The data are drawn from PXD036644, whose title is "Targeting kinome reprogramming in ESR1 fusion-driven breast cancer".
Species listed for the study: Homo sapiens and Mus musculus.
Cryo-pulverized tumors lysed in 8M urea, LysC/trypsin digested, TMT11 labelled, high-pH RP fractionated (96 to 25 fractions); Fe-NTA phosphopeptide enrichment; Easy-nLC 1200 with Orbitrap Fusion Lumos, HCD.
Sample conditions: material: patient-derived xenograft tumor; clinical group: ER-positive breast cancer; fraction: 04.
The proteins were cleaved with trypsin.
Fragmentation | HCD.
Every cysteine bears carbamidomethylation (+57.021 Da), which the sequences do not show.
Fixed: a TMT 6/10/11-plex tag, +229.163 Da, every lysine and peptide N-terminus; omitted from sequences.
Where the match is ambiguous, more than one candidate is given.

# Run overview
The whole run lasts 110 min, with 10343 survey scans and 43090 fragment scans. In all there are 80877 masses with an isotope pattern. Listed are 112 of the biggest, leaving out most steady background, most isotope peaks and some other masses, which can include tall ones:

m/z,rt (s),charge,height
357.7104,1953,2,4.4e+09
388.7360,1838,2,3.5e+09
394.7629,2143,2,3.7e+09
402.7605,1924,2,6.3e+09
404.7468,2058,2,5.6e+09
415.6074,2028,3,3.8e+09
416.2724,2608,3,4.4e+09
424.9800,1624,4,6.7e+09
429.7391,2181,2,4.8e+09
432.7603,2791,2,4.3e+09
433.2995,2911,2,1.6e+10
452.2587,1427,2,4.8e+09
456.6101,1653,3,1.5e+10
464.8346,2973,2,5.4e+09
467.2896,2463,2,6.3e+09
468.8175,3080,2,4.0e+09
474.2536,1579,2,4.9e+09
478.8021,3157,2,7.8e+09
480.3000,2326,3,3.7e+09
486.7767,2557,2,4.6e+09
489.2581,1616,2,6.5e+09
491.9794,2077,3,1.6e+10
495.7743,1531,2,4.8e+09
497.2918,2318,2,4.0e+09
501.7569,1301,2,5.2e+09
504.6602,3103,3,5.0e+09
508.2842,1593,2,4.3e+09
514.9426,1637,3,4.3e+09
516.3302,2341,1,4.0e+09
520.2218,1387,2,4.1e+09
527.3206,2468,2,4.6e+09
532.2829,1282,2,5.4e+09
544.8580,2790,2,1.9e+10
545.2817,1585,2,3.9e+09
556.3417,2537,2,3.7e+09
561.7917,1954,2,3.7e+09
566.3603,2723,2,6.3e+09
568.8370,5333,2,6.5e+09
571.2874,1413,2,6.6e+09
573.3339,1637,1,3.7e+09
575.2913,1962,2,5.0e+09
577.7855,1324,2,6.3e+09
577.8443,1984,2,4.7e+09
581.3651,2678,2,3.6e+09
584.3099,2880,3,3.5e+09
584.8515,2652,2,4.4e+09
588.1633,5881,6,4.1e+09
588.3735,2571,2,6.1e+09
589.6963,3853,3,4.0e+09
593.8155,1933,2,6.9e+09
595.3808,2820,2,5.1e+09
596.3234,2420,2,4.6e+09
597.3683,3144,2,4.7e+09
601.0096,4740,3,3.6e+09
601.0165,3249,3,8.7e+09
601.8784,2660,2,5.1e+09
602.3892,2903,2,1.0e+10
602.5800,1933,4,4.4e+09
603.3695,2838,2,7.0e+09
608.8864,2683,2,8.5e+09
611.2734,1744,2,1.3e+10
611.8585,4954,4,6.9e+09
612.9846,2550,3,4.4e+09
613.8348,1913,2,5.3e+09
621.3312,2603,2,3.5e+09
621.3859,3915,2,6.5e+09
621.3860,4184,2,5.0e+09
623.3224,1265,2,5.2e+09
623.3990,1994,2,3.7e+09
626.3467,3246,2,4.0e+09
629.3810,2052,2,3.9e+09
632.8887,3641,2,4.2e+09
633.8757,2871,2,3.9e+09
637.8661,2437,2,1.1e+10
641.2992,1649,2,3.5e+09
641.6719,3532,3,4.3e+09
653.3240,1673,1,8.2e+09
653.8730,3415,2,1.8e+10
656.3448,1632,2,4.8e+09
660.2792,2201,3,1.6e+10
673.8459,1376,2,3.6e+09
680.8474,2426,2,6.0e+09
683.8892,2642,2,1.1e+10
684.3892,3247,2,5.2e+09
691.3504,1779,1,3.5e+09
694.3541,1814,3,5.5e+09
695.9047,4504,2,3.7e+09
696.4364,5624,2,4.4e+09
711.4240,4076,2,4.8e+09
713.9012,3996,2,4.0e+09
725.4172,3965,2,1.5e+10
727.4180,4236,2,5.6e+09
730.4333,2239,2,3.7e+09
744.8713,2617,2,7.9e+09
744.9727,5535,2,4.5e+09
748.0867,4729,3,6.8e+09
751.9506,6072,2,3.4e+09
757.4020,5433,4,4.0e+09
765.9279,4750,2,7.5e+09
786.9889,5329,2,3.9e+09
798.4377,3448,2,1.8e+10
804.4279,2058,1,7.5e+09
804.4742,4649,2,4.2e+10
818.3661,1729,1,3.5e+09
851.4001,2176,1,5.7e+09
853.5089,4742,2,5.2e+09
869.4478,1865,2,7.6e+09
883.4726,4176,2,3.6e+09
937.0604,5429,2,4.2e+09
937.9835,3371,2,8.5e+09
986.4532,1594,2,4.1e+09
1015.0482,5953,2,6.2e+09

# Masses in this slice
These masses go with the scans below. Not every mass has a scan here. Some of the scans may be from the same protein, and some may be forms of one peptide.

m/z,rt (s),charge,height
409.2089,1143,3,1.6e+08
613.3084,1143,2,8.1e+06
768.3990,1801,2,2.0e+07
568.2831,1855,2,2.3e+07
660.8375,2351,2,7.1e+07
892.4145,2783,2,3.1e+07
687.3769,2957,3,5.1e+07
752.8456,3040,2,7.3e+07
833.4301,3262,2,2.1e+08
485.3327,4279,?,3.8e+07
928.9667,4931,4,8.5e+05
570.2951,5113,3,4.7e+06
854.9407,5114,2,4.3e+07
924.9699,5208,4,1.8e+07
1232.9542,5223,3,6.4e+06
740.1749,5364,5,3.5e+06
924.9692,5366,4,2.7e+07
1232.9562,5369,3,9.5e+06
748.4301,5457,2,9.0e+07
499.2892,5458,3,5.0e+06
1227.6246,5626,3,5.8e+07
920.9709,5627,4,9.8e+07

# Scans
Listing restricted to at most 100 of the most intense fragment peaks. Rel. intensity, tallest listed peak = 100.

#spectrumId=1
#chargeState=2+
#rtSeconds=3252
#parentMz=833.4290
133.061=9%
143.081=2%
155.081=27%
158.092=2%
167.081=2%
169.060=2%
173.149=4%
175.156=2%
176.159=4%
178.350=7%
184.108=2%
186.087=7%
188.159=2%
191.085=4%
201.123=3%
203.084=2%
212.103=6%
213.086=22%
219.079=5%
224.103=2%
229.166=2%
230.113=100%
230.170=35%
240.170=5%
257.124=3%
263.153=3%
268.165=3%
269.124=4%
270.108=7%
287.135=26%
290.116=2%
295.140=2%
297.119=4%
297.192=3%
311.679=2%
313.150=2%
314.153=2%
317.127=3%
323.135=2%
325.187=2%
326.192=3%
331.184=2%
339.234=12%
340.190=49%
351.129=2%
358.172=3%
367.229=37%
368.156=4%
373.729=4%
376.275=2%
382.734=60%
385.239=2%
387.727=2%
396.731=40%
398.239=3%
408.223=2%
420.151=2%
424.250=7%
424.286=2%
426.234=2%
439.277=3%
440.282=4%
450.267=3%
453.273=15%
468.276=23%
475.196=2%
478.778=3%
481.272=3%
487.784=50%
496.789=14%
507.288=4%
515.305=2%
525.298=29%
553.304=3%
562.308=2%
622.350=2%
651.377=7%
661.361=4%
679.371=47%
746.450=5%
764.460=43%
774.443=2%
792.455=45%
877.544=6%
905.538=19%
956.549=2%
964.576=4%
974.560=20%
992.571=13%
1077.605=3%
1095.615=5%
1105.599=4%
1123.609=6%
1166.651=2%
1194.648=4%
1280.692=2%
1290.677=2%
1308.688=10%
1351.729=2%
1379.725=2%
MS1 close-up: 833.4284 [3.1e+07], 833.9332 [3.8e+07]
Marked peaks:
ion	m/z
y1	133.061
internal GP	155.081
internal AN-CO	158.092
internal AN	186.087
internal SM-CO	191.085
internal LS	201.123
internal MA	203.084
y2-H2O	212.103
y2-NH3	213.086
internal SM	219.079
y2	230.113
tag ion	230.170
internal ANA	257.124
internal PGI	268.165
y3-H2O	269.124
y3-NH3	270.108
y3	287.135
internal SMA	290.116
internal TGPG	313.150
internal MAN	317.127
internal GPGI	325.187
a1	339.234
y4	358.172
b1	367.229
a2	440.282
b2-H2O	450.267
b7^2+	453.273
b2	468.276
b8-H2O^2+	487.784
b8^2+	496.789
b3-H2O	507.288
b3	525.298
b9-H2O^2+	553.304
b9^2+	562.308
b4	622.350
a5	651.377
b5-H2O	661.361
b5	679.371
a6	764.460
b6-H2O	774.443
b6	792.455
a7	877.544
b7	905.538
a8	964.576
b8-H2O	974.560
b8	992.571
a9	1095.615
b9-H2O	1105.599
b9	1123.609
a10	1166.651
b10	1194.648
a11	1280.692
b11-H2O	1290.677
b11	1308.688
a12	1351.729
b12	1379.725
Putative peptide: HTGPGILSMANAGPN - near certain
From: Peptidyl-prolyl cis-trans isomerase A (PPIA, P62937, Homo sapiens)

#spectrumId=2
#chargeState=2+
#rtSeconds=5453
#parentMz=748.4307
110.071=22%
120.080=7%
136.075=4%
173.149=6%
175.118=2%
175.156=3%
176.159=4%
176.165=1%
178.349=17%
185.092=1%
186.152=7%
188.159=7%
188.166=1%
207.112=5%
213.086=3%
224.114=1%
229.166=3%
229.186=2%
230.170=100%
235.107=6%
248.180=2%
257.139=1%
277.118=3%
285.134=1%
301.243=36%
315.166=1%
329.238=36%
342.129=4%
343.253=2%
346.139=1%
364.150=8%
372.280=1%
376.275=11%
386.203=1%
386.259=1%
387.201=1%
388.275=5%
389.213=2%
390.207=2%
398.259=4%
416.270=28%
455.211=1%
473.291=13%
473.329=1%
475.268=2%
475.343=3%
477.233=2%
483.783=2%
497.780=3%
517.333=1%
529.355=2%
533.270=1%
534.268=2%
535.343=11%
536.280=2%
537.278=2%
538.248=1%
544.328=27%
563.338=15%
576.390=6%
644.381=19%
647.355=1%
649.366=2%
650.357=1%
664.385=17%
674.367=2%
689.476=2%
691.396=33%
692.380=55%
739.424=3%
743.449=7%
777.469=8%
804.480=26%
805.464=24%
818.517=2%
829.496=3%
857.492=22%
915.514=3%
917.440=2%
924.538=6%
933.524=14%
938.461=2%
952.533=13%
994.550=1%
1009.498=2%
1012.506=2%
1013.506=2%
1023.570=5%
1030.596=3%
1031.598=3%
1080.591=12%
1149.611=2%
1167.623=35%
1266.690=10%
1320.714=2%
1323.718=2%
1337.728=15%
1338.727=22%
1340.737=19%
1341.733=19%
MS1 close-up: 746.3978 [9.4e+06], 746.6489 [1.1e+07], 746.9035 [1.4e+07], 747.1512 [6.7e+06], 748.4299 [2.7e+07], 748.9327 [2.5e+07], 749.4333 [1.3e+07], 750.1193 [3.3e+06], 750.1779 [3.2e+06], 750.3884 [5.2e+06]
Marked peaks:
ion	m/z
Imm-F	120.080
internal SF-CO	207.112
tag ion	230.170
internal SF	235.107
internal FE	277.118
a1	301.243
b1	329.238
internal SFE-H2O	346.139
internal SFE	364.150
y1	376.275
a2	388.275
b2-H2O	398.259
b2	416.270
y2	473.291
internal SFEL	477.233
a3	535.343
y3	544.328
b3	563.338
a4	664.385
b4-H2O	674.367
y4	691.396
b4	692.380
precursor-H2O^2+	739.424
a5	777.469
y5	804.480
b5	805.464
y6-H2O	915.514
a6	924.538
y6	933.524
b6	952.533
b7	1023.570
y7	1080.591
y8-H2O	1149.611
y8	1167.623
Putative peptide: VSFELFAD[Dehydrated]K - very likely
From: Peptidyl-prolyl cis-trans isomerase A (PPIA, P62937, Homo sapiens)

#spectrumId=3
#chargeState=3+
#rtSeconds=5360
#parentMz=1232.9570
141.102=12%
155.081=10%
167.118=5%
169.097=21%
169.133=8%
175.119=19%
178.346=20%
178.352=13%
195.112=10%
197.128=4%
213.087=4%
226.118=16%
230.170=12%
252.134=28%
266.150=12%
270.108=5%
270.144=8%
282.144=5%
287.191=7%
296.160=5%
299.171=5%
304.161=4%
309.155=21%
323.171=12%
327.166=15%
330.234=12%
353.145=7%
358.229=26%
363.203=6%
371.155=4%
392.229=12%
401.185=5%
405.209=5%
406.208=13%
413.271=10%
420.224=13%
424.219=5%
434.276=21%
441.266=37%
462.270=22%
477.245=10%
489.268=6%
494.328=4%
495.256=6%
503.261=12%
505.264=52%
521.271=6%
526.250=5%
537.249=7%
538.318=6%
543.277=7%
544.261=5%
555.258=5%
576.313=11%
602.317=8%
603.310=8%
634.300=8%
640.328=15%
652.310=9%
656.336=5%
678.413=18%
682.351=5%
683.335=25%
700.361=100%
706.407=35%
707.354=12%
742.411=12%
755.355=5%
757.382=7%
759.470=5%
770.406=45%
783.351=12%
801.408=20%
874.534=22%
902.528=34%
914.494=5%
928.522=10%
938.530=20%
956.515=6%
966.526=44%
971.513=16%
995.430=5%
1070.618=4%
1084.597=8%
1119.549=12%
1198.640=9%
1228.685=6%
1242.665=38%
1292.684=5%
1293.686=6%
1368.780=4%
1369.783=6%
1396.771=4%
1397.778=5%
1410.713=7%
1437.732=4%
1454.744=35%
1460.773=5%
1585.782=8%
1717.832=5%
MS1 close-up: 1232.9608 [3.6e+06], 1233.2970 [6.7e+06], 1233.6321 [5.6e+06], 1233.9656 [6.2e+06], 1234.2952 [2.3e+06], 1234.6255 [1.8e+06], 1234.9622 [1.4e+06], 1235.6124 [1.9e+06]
Marked peaks:
ion	m/z
y1	175.119
internal PAG	226.118
tag ion	230.170
internal PPG	252.134
internal PPA	266.150
internal PDG	270.108
internal TPA	270.144
b1	287.191
internal TPP	296.160
y2	304.161
internal APPG	323.171
internal PAGT	327.166
a2	330.234
b2	358.229
internal PPAP	363.203
internal PDGT	371.155
internal PATM	401.185
y3	405.209
internal PAPPG	420.224
internal PAGTP	424.219
b3-CH4SO	441.266
internal PPAPV	462.270
internal PAGTPA	495.256
b3	505.264
internal PPGPAT	521.271
internal PPTTE	526.250
b4-CH4SO	538.318
internal PGPATM	555.258
b4	602.317
y5	603.310
y6-H2O	682.351
y6-NH3	683.335
y6	700.361
b6-CH4SO	706.407
a6	742.411
b6	770.406
y7	801.408
b8-CH4SO	902.528
y8	914.494
a8	938.530
b8	966.526
y9	971.513
b10-CH4SO	1070.618
y10	1084.597
b12-CH4SO	1228.685
y12	1242.665
b12	1292.684
b12 isotope	1293.686
b14-CH4SO	1396.771
b14-CH4SO isotope	1397.778
y14-NH3	1437.732
y14	1454.744
b14	1460.773
y15	1585.782
Putative peptide: GAM[Oxidation]PPAPVPAGTPAPPGPATMMPDGTLGLTPPTTER - near certain
From: Non-POU domain-containing octamer-binding protein (NONO, Q15233, Homo sapiens)

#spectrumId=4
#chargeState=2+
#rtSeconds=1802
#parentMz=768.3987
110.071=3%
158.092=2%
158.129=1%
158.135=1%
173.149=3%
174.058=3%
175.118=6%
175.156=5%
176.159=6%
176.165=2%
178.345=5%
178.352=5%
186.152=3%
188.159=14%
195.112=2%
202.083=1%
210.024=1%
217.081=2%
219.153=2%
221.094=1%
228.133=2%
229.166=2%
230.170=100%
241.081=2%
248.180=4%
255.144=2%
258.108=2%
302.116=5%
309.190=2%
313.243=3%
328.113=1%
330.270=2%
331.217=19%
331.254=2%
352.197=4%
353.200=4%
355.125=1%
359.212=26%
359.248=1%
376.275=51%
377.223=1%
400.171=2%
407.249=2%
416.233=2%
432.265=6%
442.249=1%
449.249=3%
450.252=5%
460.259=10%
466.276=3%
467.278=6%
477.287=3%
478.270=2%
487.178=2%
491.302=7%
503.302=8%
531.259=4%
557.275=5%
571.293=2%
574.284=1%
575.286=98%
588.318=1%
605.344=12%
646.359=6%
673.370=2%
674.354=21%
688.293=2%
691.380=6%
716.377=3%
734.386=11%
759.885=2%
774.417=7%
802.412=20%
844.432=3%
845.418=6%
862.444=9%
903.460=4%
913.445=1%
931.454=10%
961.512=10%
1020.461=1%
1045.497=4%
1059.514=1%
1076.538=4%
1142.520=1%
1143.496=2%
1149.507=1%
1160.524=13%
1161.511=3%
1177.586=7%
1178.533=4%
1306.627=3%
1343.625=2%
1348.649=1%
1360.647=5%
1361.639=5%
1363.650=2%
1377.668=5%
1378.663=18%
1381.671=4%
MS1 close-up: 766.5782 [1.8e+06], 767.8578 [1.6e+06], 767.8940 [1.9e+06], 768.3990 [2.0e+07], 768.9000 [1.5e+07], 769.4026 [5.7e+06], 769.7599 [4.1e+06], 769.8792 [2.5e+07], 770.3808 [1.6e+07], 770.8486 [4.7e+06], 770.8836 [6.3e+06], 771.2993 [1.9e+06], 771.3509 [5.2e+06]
Marked peaks:
ion	m/z
internal TD	217.081
internal VQ	228.133
tag ion	230.170
internal QE	258.108
a1	331.217
b1	359.212
y1-NH3	359.248
y1	376.275
a2	432.265
b2-H2O	442.249
b2	460.259
internal QEND	487.178
y2	491.302
b3-H2O	557.275
b3	575.286
y3-NH3	588.318
y3	605.344
a4	646.359
b4	674.354
y4-H2O	716.377
y4	734.386
precursor-NH3^2+	759.885
a5	774.417
b5	802.412
y5-H2O	844.432
y5-NH3	845.418
y5	862.444
a6	903.460
b6-H2O	913.445
b6	931.454
y6	961.512
b7	1045.497
y7-NH3	1059.514
y7	1076.538
b8-H2O	1142.520
b8-NH3	1143.496
b8	1160.524
y8	1177.586
Putative peptide: ETDVQENDK - near certain
From: Thioredoxin domain-containing protein 16 (TXNDC16, Q9P2K2, Homo sapiens)

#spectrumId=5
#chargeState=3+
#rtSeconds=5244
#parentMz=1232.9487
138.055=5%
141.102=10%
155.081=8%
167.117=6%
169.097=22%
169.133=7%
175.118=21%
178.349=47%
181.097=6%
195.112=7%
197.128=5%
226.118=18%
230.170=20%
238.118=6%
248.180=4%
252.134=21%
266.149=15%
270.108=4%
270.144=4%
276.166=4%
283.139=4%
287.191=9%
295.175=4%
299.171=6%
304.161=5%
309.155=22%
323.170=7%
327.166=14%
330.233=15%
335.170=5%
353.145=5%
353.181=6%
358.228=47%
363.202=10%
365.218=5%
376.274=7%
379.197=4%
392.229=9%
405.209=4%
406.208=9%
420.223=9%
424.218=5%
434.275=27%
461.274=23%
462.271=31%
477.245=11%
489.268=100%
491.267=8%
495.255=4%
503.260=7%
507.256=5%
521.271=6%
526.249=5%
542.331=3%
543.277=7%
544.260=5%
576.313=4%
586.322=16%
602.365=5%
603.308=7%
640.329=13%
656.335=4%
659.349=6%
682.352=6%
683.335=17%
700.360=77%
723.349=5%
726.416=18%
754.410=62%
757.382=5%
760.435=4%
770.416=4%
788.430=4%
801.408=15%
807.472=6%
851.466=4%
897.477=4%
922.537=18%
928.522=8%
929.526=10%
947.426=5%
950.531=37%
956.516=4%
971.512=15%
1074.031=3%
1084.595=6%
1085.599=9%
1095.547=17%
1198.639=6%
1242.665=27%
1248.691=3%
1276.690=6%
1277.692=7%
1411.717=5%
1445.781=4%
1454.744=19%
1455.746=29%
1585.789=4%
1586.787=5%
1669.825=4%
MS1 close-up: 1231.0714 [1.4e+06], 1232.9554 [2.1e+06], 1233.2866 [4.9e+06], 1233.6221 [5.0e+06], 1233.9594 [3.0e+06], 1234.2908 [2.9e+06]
The same precursor as scan 3, but 2 min earlier. A modification may sit on another residue here, which would move the fragments between the two sites. Recurring here: scan 3's y5, y6, y7, y9, y10, y12, y14 and y15.
Marked peaks:
ion	m/z
internal PA-CO	141.102
internal PG	155.081
internal PP-CO	167.117
internal PA	169.097
internal PV-CO	169.133
y1	175.118
internal PP	195.112
internal PV	197.128
internal PAG	226.118
tag ion	230.170
internal PPG	252.134
internal PPA	266.149
internal PDG	270.108
internal TPA	270.144
b1	287.191
y2	304.161
internal APPG	323.170
internal PAGT	327.166
a2	330.233
b2	358.228
internal PPAP	363.202
internal PAPV	365.218
y3	405.209
internal PAPPG	420.223
internal PAGTP	424.218
a3	461.274
internal PPAPV	462.271
b3	489.268
internal PAGTPA	495.255
internal PPGPAT	521.271
internal PPTTE	526.249
b4	586.322
y5	603.308
y6-H2O	682.352
y6-NH3	683.335
y6	700.360
a6	726.416
b6	754.410
y7	801.408
b7	851.466
a8	922.537
b8	950.531
y9	971.512
y10	1084.595
y12	1242.665
a12	1248.691
b12	1276.690
b12 isotope	1277.692
y14	1454.744
y14 isotope	1455.746
y15	1585.789
y15 isotope	1586.787
Putative peptide: GAMPPAPVPAGTPAPPGPATM[Oxidation]MPDGTLGLTPPTTER - likely; or GAMPPAPVPAGTPAPPGPATMM[Oxidation]PDGTLGLTPPTTER - long shot
From: Non-POU domain-containing octamer-binding protein (NONO, Q15233, Homo sapiens)

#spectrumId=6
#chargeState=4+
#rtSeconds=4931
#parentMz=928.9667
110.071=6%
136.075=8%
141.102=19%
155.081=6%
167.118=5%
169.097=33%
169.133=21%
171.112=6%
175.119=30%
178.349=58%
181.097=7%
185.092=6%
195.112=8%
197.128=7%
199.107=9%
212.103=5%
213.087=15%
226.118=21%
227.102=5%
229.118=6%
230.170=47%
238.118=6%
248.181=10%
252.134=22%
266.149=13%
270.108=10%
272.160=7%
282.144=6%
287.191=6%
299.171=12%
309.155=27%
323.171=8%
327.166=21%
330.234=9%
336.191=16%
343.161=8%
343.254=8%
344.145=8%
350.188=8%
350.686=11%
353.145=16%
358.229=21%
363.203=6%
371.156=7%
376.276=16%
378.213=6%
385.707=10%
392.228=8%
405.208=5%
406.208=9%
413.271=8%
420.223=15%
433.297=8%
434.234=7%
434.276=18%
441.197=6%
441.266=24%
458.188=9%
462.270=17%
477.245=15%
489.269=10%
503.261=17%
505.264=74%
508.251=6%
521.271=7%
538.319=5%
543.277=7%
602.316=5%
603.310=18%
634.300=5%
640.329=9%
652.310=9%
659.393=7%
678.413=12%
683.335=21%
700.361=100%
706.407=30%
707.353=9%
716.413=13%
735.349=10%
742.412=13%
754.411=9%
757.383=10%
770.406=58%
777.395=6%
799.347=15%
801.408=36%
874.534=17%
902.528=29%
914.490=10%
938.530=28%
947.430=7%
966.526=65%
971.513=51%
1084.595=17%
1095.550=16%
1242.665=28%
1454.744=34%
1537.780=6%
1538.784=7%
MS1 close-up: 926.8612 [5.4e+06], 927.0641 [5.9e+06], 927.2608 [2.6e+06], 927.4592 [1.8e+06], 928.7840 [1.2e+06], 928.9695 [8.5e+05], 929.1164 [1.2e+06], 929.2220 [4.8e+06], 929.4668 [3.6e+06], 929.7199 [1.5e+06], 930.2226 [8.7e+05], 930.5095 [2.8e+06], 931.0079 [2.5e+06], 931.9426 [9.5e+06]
Marked peaks:
ion	m/z
y1	175.119
internal PAG	226.118
tag ion	230.170
internal PPG	252.134
internal PPA	266.149
internal PDG	270.108
internal GTL	272.160
b1	287.191
internal APPG	323.171
internal PAGT	327.166
a2	330.234
y6^2+	350.686
b2	358.229
internal PPAP	363.203
internal PDGT	371.156
y3	405.208
internal PAPPG	420.223
b3-CH4SO	441.266
internal PPAPV	462.270
b3	505.264
internal PPGPAT	521.271
b4-CH4SO	538.319
b4	602.316
y5	603.310
y6-NH3	683.335
y6	700.361
b6-CH4SO	706.407
a6	742.412
b6	770.406
y7	801.408
b8-CH4SO	902.528
y8	914.490
a8	938.530
b8	966.526
y9	971.513
y10	1084.595
y12	1242.665
y14	1454.744
y15-CH4SO	1537.780
y15-CH4SO isotope	1538.784
Putative peptide: GAM[Oxidation]PPAPVPAGTPAPPGPATMM[Oxidation]PDGTLGLTPPTTER - toss-up; or GAM[Oxidation]PPAPVPAGTPAPPGPATM[Oxidation]MPDGTLGLTPPTTER - toss-up
From: Non-POU domain-containing octamer-binding protein (NONO, Q15233, Homo sapiens)

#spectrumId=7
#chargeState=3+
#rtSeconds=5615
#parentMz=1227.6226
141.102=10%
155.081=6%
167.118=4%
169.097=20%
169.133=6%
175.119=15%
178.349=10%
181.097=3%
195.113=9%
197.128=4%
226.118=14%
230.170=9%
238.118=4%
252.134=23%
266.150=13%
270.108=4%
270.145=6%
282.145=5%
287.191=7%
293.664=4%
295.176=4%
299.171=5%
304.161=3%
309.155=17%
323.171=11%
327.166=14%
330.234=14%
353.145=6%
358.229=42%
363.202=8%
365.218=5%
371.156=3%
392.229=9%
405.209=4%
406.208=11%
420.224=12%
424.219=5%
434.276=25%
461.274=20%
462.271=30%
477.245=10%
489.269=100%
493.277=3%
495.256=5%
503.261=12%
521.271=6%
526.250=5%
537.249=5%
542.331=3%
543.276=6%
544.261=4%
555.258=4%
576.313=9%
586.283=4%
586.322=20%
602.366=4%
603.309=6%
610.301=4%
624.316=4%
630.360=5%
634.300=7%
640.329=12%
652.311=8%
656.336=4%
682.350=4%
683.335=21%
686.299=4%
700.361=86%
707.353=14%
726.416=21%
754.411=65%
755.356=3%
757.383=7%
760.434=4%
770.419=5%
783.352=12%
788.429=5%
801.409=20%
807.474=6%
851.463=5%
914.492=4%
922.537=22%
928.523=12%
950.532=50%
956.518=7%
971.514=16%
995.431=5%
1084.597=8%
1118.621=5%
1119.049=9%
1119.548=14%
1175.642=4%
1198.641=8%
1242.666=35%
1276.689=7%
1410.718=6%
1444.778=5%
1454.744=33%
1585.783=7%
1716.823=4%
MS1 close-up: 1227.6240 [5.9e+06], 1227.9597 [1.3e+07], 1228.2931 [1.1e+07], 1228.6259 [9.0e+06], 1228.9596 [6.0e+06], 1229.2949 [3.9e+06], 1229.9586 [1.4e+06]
Relative to scan 3, this peptide measures about 16.00 Da lighter. The peaks in common include that scan's y6, y7, y8, y9, y10, y12, y14 and y15. Shifted by that mass: scan 3's b3 to 489.269, b4 to 586.322, b6 to 754.411, b8 to 950.532, b12 to 1276.689.
Marked peaks:
ion	m/z
internal PA-CO	141.102
internal PG	155.081
internal PP-CO	167.118
internal PA	169.097
internal PV-CO	169.133
y1	175.119
internal PP	195.113
internal PV	197.128
internal PAG	226.118
tag ion	230.170
internal PPG	252.134
internal PPA	266.150
internal PDG	270.108
internal TPA	270.145
b1	287.191
y2	304.161
internal APPG	323.171
internal PAGT	327.166
a2	330.234
b2	358.229
internal PPAP	363.202
internal PAPV	365.218
internal PDGT	371.156
y3	405.209
internal PAPPG	420.224
internal PAGTP	424.219
a3	461.274
internal PPAPV	462.271
b3	489.269
internal PAGTPA	495.256
internal PPGPAT	521.271
internal PPTTE	526.250
internal PGPATM	555.258
y5-NH3	586.283
b4	586.322
y5	603.309
y6-H2O	682.350
y6-NH3	683.335
y6	700.361
a6	726.416
b6	754.411
y7	801.409
b7	851.463
y8	914.492
a8	922.537
b8	950.532
y9	971.514
y10	1084.597
b10	1118.621
y22^2+	1119.049
y22^2+ isotope	1119.548
b11	1175.642
y12	1242.666
b12	1276.689
b14	1444.778
y14	1454.744
y15	1585.783
y16	1716.823
Putative peptide: GAMPPAPVPAGTPAPPGPATMMPDGTLGLTPPTTER - near certain
From: Non-POU domain-containing octamer-binding protein (NONO, Q15233, Homo sapiens)

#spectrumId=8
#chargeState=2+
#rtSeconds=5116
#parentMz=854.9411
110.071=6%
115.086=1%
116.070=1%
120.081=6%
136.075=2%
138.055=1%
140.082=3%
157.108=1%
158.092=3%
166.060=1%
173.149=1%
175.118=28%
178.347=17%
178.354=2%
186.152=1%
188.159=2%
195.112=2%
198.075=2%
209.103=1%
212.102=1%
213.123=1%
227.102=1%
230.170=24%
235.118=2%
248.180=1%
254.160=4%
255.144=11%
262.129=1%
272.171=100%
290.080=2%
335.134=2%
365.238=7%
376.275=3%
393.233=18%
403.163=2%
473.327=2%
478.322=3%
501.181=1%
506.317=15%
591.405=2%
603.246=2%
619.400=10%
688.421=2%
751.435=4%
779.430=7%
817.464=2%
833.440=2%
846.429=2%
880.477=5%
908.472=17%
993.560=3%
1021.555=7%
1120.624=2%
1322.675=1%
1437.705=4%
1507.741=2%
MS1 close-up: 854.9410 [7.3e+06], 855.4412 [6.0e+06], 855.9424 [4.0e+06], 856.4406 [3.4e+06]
Marked peaks:
ion	m/z
Imm-Y	136.075
y1-H2O	157.108
y1-NH3	158.092
y1	175.118
tag ion	230.170
y2-H2O	254.160
y2-NH3	255.144
y2	272.171
internal CE	290.080
a1	365.238
b1	393.233
internal LCE	403.163
a2	478.322
b2	506.317
a3	591.405
b3	619.400
a4	751.435
b4	779.430
precursor-NH3^2+	846.429
a5	880.477
b5	908.472
a6	993.560
b6	1021.555
b7	1120.624
b9	1322.675
b10	1437.705
Putative peptide: YLLCELVSDDPR - near certain
From: Ribonuclease P/MRP protein subunit POP5 (POP5, Q969H6, Homo sapiens)

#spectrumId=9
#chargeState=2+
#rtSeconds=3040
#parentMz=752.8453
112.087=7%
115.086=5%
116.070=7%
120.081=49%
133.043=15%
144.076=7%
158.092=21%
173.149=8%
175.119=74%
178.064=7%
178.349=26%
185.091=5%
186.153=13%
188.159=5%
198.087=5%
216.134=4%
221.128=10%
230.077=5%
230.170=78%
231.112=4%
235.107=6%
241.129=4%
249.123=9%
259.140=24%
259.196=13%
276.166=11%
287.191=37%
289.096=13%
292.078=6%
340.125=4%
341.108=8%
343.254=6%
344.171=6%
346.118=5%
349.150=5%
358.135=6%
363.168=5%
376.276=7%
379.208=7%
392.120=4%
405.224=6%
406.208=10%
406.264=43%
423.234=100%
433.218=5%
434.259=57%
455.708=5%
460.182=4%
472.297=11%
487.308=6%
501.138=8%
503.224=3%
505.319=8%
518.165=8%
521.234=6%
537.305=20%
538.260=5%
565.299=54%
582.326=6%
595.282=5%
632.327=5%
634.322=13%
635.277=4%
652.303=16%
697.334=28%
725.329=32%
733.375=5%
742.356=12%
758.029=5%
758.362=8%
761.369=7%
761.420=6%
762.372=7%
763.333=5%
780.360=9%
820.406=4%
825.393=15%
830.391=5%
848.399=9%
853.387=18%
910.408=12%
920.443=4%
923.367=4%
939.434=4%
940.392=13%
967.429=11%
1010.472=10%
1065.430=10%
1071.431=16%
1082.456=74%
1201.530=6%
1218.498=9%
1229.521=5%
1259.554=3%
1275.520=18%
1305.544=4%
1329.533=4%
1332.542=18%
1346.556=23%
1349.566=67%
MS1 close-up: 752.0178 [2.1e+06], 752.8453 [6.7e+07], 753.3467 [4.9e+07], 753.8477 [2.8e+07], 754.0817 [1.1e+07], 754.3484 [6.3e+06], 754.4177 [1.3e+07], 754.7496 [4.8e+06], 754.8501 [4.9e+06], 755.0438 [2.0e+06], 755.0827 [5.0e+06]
Marked peaks:
ion	m/z
Imm-R-NH3	112.087
Imm-F	120.081
Imm-C(cam)	133.043
y1-NH3	158.092
y1	175.119
internal FT-CO	221.128
internal GGD	230.077
tag ion	230.170
internal FT-H2O	231.112
internal FT	249.123
y2-NH3	259.140
a1	259.196
y2	276.166
b1	287.191
internal CQ	289.096
internal MC	292.078
internal CQG	346.118
internal QGGD	358.135
y3-H2O	405.224
y3-NH3	406.208
a2	406.264
y3	423.234
b2	434.259
y4-NH3	521.234
a3	537.305
y4	538.260
b3	565.299
y5	595.282
y6-NH3	635.277
y6	652.303
a4	697.334
b4	725.329
y7-NH3	763.333
y7	780.360
a5	825.393
b5	853.387
b6	910.408
y8-NH3	923.367
a7	939.434
y8	940.392
b7	967.429
b8-NH3	1065.430
y9	1071.431
b8	1082.456
a9	1201.530
y10	1218.498
b9	1229.521
Putative peptide: GFMCQGGDFTR - near certain
From: Peptidyl-prolyl cis-trans isomerase A (PPIA, P62937, Homo sapiens) (or a close relative)

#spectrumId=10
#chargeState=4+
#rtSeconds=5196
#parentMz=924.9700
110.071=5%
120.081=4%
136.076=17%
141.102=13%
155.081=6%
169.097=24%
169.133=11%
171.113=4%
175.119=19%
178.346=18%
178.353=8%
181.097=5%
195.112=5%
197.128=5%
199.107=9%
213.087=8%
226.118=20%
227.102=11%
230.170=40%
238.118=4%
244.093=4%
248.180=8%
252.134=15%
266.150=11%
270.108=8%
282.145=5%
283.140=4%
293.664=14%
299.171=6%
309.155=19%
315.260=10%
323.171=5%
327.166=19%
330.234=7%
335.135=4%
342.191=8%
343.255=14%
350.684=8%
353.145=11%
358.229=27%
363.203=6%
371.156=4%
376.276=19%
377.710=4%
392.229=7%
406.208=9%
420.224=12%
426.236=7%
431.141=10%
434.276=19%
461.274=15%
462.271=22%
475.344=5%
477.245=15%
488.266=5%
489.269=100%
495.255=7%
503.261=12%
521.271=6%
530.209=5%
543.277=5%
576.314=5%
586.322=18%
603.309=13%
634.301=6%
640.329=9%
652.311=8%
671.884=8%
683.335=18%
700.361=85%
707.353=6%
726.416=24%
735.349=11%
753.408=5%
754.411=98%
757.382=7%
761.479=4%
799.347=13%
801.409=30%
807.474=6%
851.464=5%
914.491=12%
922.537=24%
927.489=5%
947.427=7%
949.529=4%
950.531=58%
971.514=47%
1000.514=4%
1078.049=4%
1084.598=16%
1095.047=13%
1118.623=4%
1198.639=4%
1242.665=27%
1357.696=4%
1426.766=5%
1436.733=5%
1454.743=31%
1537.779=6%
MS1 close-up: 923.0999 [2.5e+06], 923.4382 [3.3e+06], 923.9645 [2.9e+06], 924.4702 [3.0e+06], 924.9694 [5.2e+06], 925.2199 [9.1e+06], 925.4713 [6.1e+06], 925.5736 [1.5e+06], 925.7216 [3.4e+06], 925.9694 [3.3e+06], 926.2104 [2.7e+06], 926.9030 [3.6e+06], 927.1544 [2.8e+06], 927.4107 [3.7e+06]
Marked peaks:
ion	m/z
internal PA-CO	141.102
internal PG	155.081
internal PA	169.097
internal PV-CO	169.133
internal LG	171.113
y1	175.119
internal TP-H2O	181.097
internal PP	195.112
internal PV	197.128
internal TP	199.107
internal PD	213.087
internal PAG	226.118
tag ion	230.170
internal PPG	252.134
internal PPA	266.150
internal PDG	270.108
internal APPG	323.171
internal PAGT	327.166
a2	330.234
y6^2+	350.684
b2	358.229
internal PPAP	363.203
internal PDGT	371.156
internal PAPPG	420.224
a3	461.274
internal PPAPV	462.271
b3	489.269
internal PAGTPA	495.255
internal PPGPAT	521.271
b4	586.322
y5	603.309
y6-NH3	683.335
y6	700.361
a6	726.416
b6	754.411
y7	801.409
b7	851.464
y8	914.491
a8	922.537
b8	950.531
y9	971.514
y10	1084.598
b10	1118.623
y12	1242.665
y13	1357.696
b14-H2O	1426.766
y14-H2O	1436.733
y14	1454.743
y15-CH4SO	1537.779
Putative peptide: GAMPPAPVPAGTPAPPGPATMM[Oxidation]PDGTLGLTPPTTER - toss-up; or GAMPPAPVPAGTPAPPGPATM[Oxidation]MPDGTLGLTPPTTER - toss-up
From: Non-POU domain-containing octamer-binding protein (NONO, Q15233, Homo sapiens)

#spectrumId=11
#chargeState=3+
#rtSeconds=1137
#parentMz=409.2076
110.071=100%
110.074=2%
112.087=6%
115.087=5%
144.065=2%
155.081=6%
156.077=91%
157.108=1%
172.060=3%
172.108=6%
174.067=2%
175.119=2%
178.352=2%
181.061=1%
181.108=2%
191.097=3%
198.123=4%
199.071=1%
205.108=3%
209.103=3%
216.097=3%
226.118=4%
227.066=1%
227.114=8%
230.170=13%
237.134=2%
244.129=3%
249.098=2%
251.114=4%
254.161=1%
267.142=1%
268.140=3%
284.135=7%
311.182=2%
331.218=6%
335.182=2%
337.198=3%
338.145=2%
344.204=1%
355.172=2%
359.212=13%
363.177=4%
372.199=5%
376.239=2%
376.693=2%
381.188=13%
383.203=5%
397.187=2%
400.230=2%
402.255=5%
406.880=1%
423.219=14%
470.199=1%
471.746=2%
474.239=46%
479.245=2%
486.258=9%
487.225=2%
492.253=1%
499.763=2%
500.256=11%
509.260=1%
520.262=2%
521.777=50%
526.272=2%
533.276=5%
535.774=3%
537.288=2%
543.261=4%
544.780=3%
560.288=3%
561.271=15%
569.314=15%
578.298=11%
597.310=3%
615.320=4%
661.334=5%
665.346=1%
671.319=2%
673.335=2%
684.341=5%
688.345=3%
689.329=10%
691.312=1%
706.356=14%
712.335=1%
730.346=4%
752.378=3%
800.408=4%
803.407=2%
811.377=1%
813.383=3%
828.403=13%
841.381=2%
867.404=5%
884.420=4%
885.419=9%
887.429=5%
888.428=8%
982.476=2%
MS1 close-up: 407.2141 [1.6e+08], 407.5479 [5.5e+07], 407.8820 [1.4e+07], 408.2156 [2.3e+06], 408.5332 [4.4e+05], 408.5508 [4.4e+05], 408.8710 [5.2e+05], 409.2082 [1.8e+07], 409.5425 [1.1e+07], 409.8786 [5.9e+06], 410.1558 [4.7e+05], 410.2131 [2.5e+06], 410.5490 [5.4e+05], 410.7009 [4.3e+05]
Marked peaks:
ion	m/z
Imm-H	110.071
Imm-R-NH3	112.087
internal PG	155.081
y1	156.077
y4^2+	191.097
y2-H2O	209.103
internal SQ	216.097
internal PGA	226.118
y2	227.114
tag ion	230.170
internal RP	254.161
y3	284.135
internal RPG	311.182
a1	331.218
b1	359.212
y4-H2O	363.177
internal SQR	372.199
y7^2+	376.693
y4	381.188
b5^2+	423.219
b6^2+	471.746
b2	474.239
internal DSQR	487.225
b7^2+	500.256
y5-NH3	520.262
a3	533.276
b8^2+	535.774
y5	537.288
b3-H2O	543.261
b3	561.271
a4	661.334
y6	665.346
b4-H2O	671.319
b4	689.329
y7	752.378
b5-NH3	828.403
y8	867.404
b7-NH3	982.476
Putative peptide: EDSQRPGAH - near certain
From: Heterogeneous nuclear ribonucleoprotein A1 (HNRNPA1, P09651, Homo sapiens) (or a close relative)

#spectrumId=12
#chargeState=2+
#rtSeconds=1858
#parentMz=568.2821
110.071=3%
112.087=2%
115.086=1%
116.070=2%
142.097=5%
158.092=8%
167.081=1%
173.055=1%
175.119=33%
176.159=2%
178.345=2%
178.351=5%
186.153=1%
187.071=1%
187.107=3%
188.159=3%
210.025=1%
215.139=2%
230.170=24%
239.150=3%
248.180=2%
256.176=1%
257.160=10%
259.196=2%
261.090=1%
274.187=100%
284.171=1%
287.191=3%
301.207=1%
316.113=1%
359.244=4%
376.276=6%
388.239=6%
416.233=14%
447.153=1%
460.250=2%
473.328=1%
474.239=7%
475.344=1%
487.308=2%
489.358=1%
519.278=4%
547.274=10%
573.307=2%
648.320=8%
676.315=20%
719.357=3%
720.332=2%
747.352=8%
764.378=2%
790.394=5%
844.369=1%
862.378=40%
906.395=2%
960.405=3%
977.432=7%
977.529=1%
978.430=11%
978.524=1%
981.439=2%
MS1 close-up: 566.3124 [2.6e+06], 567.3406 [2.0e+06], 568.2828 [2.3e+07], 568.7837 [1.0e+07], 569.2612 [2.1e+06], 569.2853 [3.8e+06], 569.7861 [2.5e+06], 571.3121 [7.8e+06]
Marked peaks:
ion	m/z
Imm-R-NH3	112.087
y1-NH3	158.092
y1	175.119
internal AD	187.071
tag ion	230.170
y2-H2O	256.176
y2-NH3	257.160
a1	259.196
internal EM	261.090
y2	274.187
b1	287.191
internal EAD	316.113
a2	388.239
b2	416.233
internal MEAD	447.153
y4	460.250
a3	519.278
b3	547.274
a4	648.320
b4	676.315
a5	719.357
y6	720.332
b5	747.352
b6-H2O	844.369
b6	862.378
Putative peptide: GEMEADVR - near certain
From: MAGUK p55 subfamily member 2 (MPP2, Q14168, Homo sapiens)

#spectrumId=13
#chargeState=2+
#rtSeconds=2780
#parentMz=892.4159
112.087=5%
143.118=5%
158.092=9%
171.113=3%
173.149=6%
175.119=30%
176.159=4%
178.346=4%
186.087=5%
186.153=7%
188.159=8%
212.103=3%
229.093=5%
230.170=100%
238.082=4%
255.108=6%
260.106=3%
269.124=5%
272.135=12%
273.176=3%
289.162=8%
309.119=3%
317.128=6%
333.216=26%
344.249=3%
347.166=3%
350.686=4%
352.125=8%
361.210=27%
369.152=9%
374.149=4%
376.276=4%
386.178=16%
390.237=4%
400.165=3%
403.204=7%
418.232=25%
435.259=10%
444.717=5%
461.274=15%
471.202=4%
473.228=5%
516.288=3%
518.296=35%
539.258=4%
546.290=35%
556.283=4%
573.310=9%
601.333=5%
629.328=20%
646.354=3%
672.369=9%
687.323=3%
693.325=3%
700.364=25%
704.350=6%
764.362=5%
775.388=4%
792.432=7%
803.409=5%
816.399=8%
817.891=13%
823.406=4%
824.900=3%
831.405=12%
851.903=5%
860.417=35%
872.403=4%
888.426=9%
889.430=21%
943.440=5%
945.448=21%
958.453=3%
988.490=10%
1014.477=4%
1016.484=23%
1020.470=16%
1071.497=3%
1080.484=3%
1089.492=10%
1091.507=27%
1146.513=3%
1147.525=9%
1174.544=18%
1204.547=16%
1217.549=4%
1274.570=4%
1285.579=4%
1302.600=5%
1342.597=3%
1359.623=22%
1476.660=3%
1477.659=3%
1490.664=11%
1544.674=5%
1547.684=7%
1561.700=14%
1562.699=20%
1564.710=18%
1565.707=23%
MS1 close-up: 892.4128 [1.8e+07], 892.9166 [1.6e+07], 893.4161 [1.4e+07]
Marked peaks:
ion	m/z
Imm-R-NH3	112.087
y1-NH3	158.092
y1	175.119
internal GGA	186.087
tag ion	230.170
internal AMG	260.106
y2-NH3	272.135
y2	289.162
internal AMGG	317.128
a1	333.216
b1	361.210
y3-NH3	386.178
a2	390.237
y3	403.204
b2	418.232
y4	516.288
a3	518.296
b3	546.290
y5-NH3	556.283
y5	573.310
b4-CH4SO	629.328
y6-NH3	687.323
b4	693.325
b5-CH4SO	700.364
y6	704.350
b5	764.362
y7	775.388
b6-CH4SO	831.405
precursor-CH4SO^2+	860.417
y9-NH3	872.403
b7-CH4SO	888.426
y9	889.430
b8-CH4SO	945.448
b9-CH4SO	1016.484
y10	1020.470
b9	1080.484
y11	1091.507
b10-CH4SO	1147.525
y12-CH4SO	1174.544
b11-CH4SO	1204.547
y13-CH4SO	1302.600
y14-CH4SO	1359.623
b13-H2O	1477.659
Putative peptide: MGQM[Oxidation]AMGGAMGINNR - near certain
From: Non-POU domain-containing octamer-binding protein (NONO, Q15233, Homo sapiens)

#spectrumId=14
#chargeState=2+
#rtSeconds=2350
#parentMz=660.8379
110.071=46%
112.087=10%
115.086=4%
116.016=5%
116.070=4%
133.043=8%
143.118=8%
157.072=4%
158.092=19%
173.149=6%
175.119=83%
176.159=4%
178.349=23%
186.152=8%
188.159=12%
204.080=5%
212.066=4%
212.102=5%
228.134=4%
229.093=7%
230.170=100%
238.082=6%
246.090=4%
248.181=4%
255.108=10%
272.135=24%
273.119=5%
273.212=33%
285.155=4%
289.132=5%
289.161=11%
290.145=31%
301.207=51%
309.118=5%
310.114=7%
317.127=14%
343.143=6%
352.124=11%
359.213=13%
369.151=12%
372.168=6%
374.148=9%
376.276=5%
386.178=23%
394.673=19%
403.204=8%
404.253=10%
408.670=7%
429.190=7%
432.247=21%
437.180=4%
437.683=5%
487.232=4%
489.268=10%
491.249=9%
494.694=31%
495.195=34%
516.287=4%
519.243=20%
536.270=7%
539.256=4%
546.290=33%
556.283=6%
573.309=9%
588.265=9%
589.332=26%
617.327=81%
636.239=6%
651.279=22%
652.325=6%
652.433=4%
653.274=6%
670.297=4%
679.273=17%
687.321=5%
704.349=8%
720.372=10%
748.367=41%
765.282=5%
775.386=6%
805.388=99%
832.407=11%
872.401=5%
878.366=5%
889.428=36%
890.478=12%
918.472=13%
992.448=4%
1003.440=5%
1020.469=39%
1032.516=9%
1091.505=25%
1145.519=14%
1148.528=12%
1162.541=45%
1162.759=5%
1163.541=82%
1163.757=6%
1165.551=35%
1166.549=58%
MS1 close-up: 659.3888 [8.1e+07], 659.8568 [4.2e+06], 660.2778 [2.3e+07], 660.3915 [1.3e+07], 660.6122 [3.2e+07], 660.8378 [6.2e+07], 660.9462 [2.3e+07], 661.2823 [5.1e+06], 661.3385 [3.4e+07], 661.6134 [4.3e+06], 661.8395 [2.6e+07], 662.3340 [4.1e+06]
Against scan 13, this peptide measures about 463.16 Da lighter. The peaks in common include scan 13's y2, y3, y4, y5, y6, y7, y9 and y10. Moved by the same mass: scan 13's b5 to 301.207 (b1 here), b9 to 617.327 (b5 here).
Marked peaks:
ion	m/z
Imm-R-NH3	112.087
y1-NH3	158.092
y1	175.119
internal IN	228.134
internal NN	229.093
tag ion	230.170
internal MGG	246.090
y2-NH3	272.135
a1	273.212
internal GIN	285.155
y2	289.161
b1	301.207
internal MGGA	317.127
y3-NH3	386.178
y3	403.204
a2	404.253
b2	432.247
b3	489.268
y4	516.287
b4	546.290
y5-NH3	556.283
y5	573.309
a5	589.332
b5	617.327
precursor-NH3^2+	652.325
y6-NH3	687.321
y6	704.349
a6	720.372
b6	748.367
y7	775.386
b7	805.388
y8	832.407
y9-NH3	872.401
y9	889.428
a8	890.478
b8	918.472
y10-NH3	1003.440
y10	1020.469
b9	1032.516
Putative peptide: AMGGAMGINNR - near certain
From: Non-POU domain-containing octamer-binding protein (NONO, Q15233, Homo sapiens)

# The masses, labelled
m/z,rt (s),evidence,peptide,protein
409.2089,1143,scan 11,EDSQRPGAH,HNRNPA1 (or a close relative)
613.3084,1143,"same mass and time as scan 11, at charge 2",EDSQRPGAH,HNRNPA1 (or a close relative)
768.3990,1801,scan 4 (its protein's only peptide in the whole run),ETDVQENDK,TXNDC16 (rests on one peptide)
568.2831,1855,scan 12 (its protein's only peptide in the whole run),GEMEADVR,MPP2 (rests on one peptide)
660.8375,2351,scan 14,AMGGAMGINNR,NONO
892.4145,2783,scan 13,MGQM[Oxidation]AMGGAMGINNR,NONO
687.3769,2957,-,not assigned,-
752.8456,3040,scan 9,GFMCQGGDFTR,PPIA (or a close relative)
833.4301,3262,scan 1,HTGPGILSMANAGPN,PPIA
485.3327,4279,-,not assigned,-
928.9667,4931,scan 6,GAM[Oxidation]PPAPVPAGTPAPPGPATMM[Oxidation]PDGTLGLTPPTTER (site uncertain),NONO
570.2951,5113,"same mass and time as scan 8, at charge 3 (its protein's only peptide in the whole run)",YLLCELVSDDPR,POP5 (rests on one peptide)
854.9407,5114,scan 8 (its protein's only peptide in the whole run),YLLCELVSDDPR,POP5 (rests on one peptide)
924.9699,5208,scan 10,GAMPPAPVPAGTPAPPGPATMM[Oxidation]PDGTLGLTPPTTER (site uncertain),NONO
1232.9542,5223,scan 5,GAMPPAPVPAGTPAPPGPATM[Oxidation]MPDGTLGLTPPTTER (site uncertain),NONO
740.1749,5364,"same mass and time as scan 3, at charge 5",GAM[Oxidation]PPAPVPAGTPAPPGPATMMPDGTLGLTPPTTER,NONO
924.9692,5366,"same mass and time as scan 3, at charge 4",GAM[Oxidation]PPAPVPAGTPAPPGPATMMPDGTLGLTPPTTER,NONO
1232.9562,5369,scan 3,GAM[Oxidation]PPAPVPAGTPAPPGPATMMPDGTLGLTPPTTER,NONO
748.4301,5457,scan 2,VSFELFAD[Dehydrated]K,PPIA
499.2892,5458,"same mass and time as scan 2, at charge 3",VSFELFAD[Dehydrated]K,PPIA
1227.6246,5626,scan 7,GAMPPAPVPAGTPAPPGPATMMPDGTLGLTPPTTER,NONO
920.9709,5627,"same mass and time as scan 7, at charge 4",GAMPPAPVPAGTPAPPGPATMMPDGTLGLTPPTTER,NONO

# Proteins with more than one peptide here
- Scans 1, 2 and 9: 3 peptides of Peptidyl-prolyl cis-trans isomerase A (PPIA, P62937, Homo sapiens). These scans cover residues 20-28, 59-69 and 92-106 of its 165 residues. 1 of the peptides could also come from a close relative.
- Scans 3, 5, 6, 7, 10, 13 and 14: 3 peptides of Non-POU domain-containing octamer-binding protein (NONO, Q15233, Homo sapiens). These scans cover residues 384-434 of its 471 residues.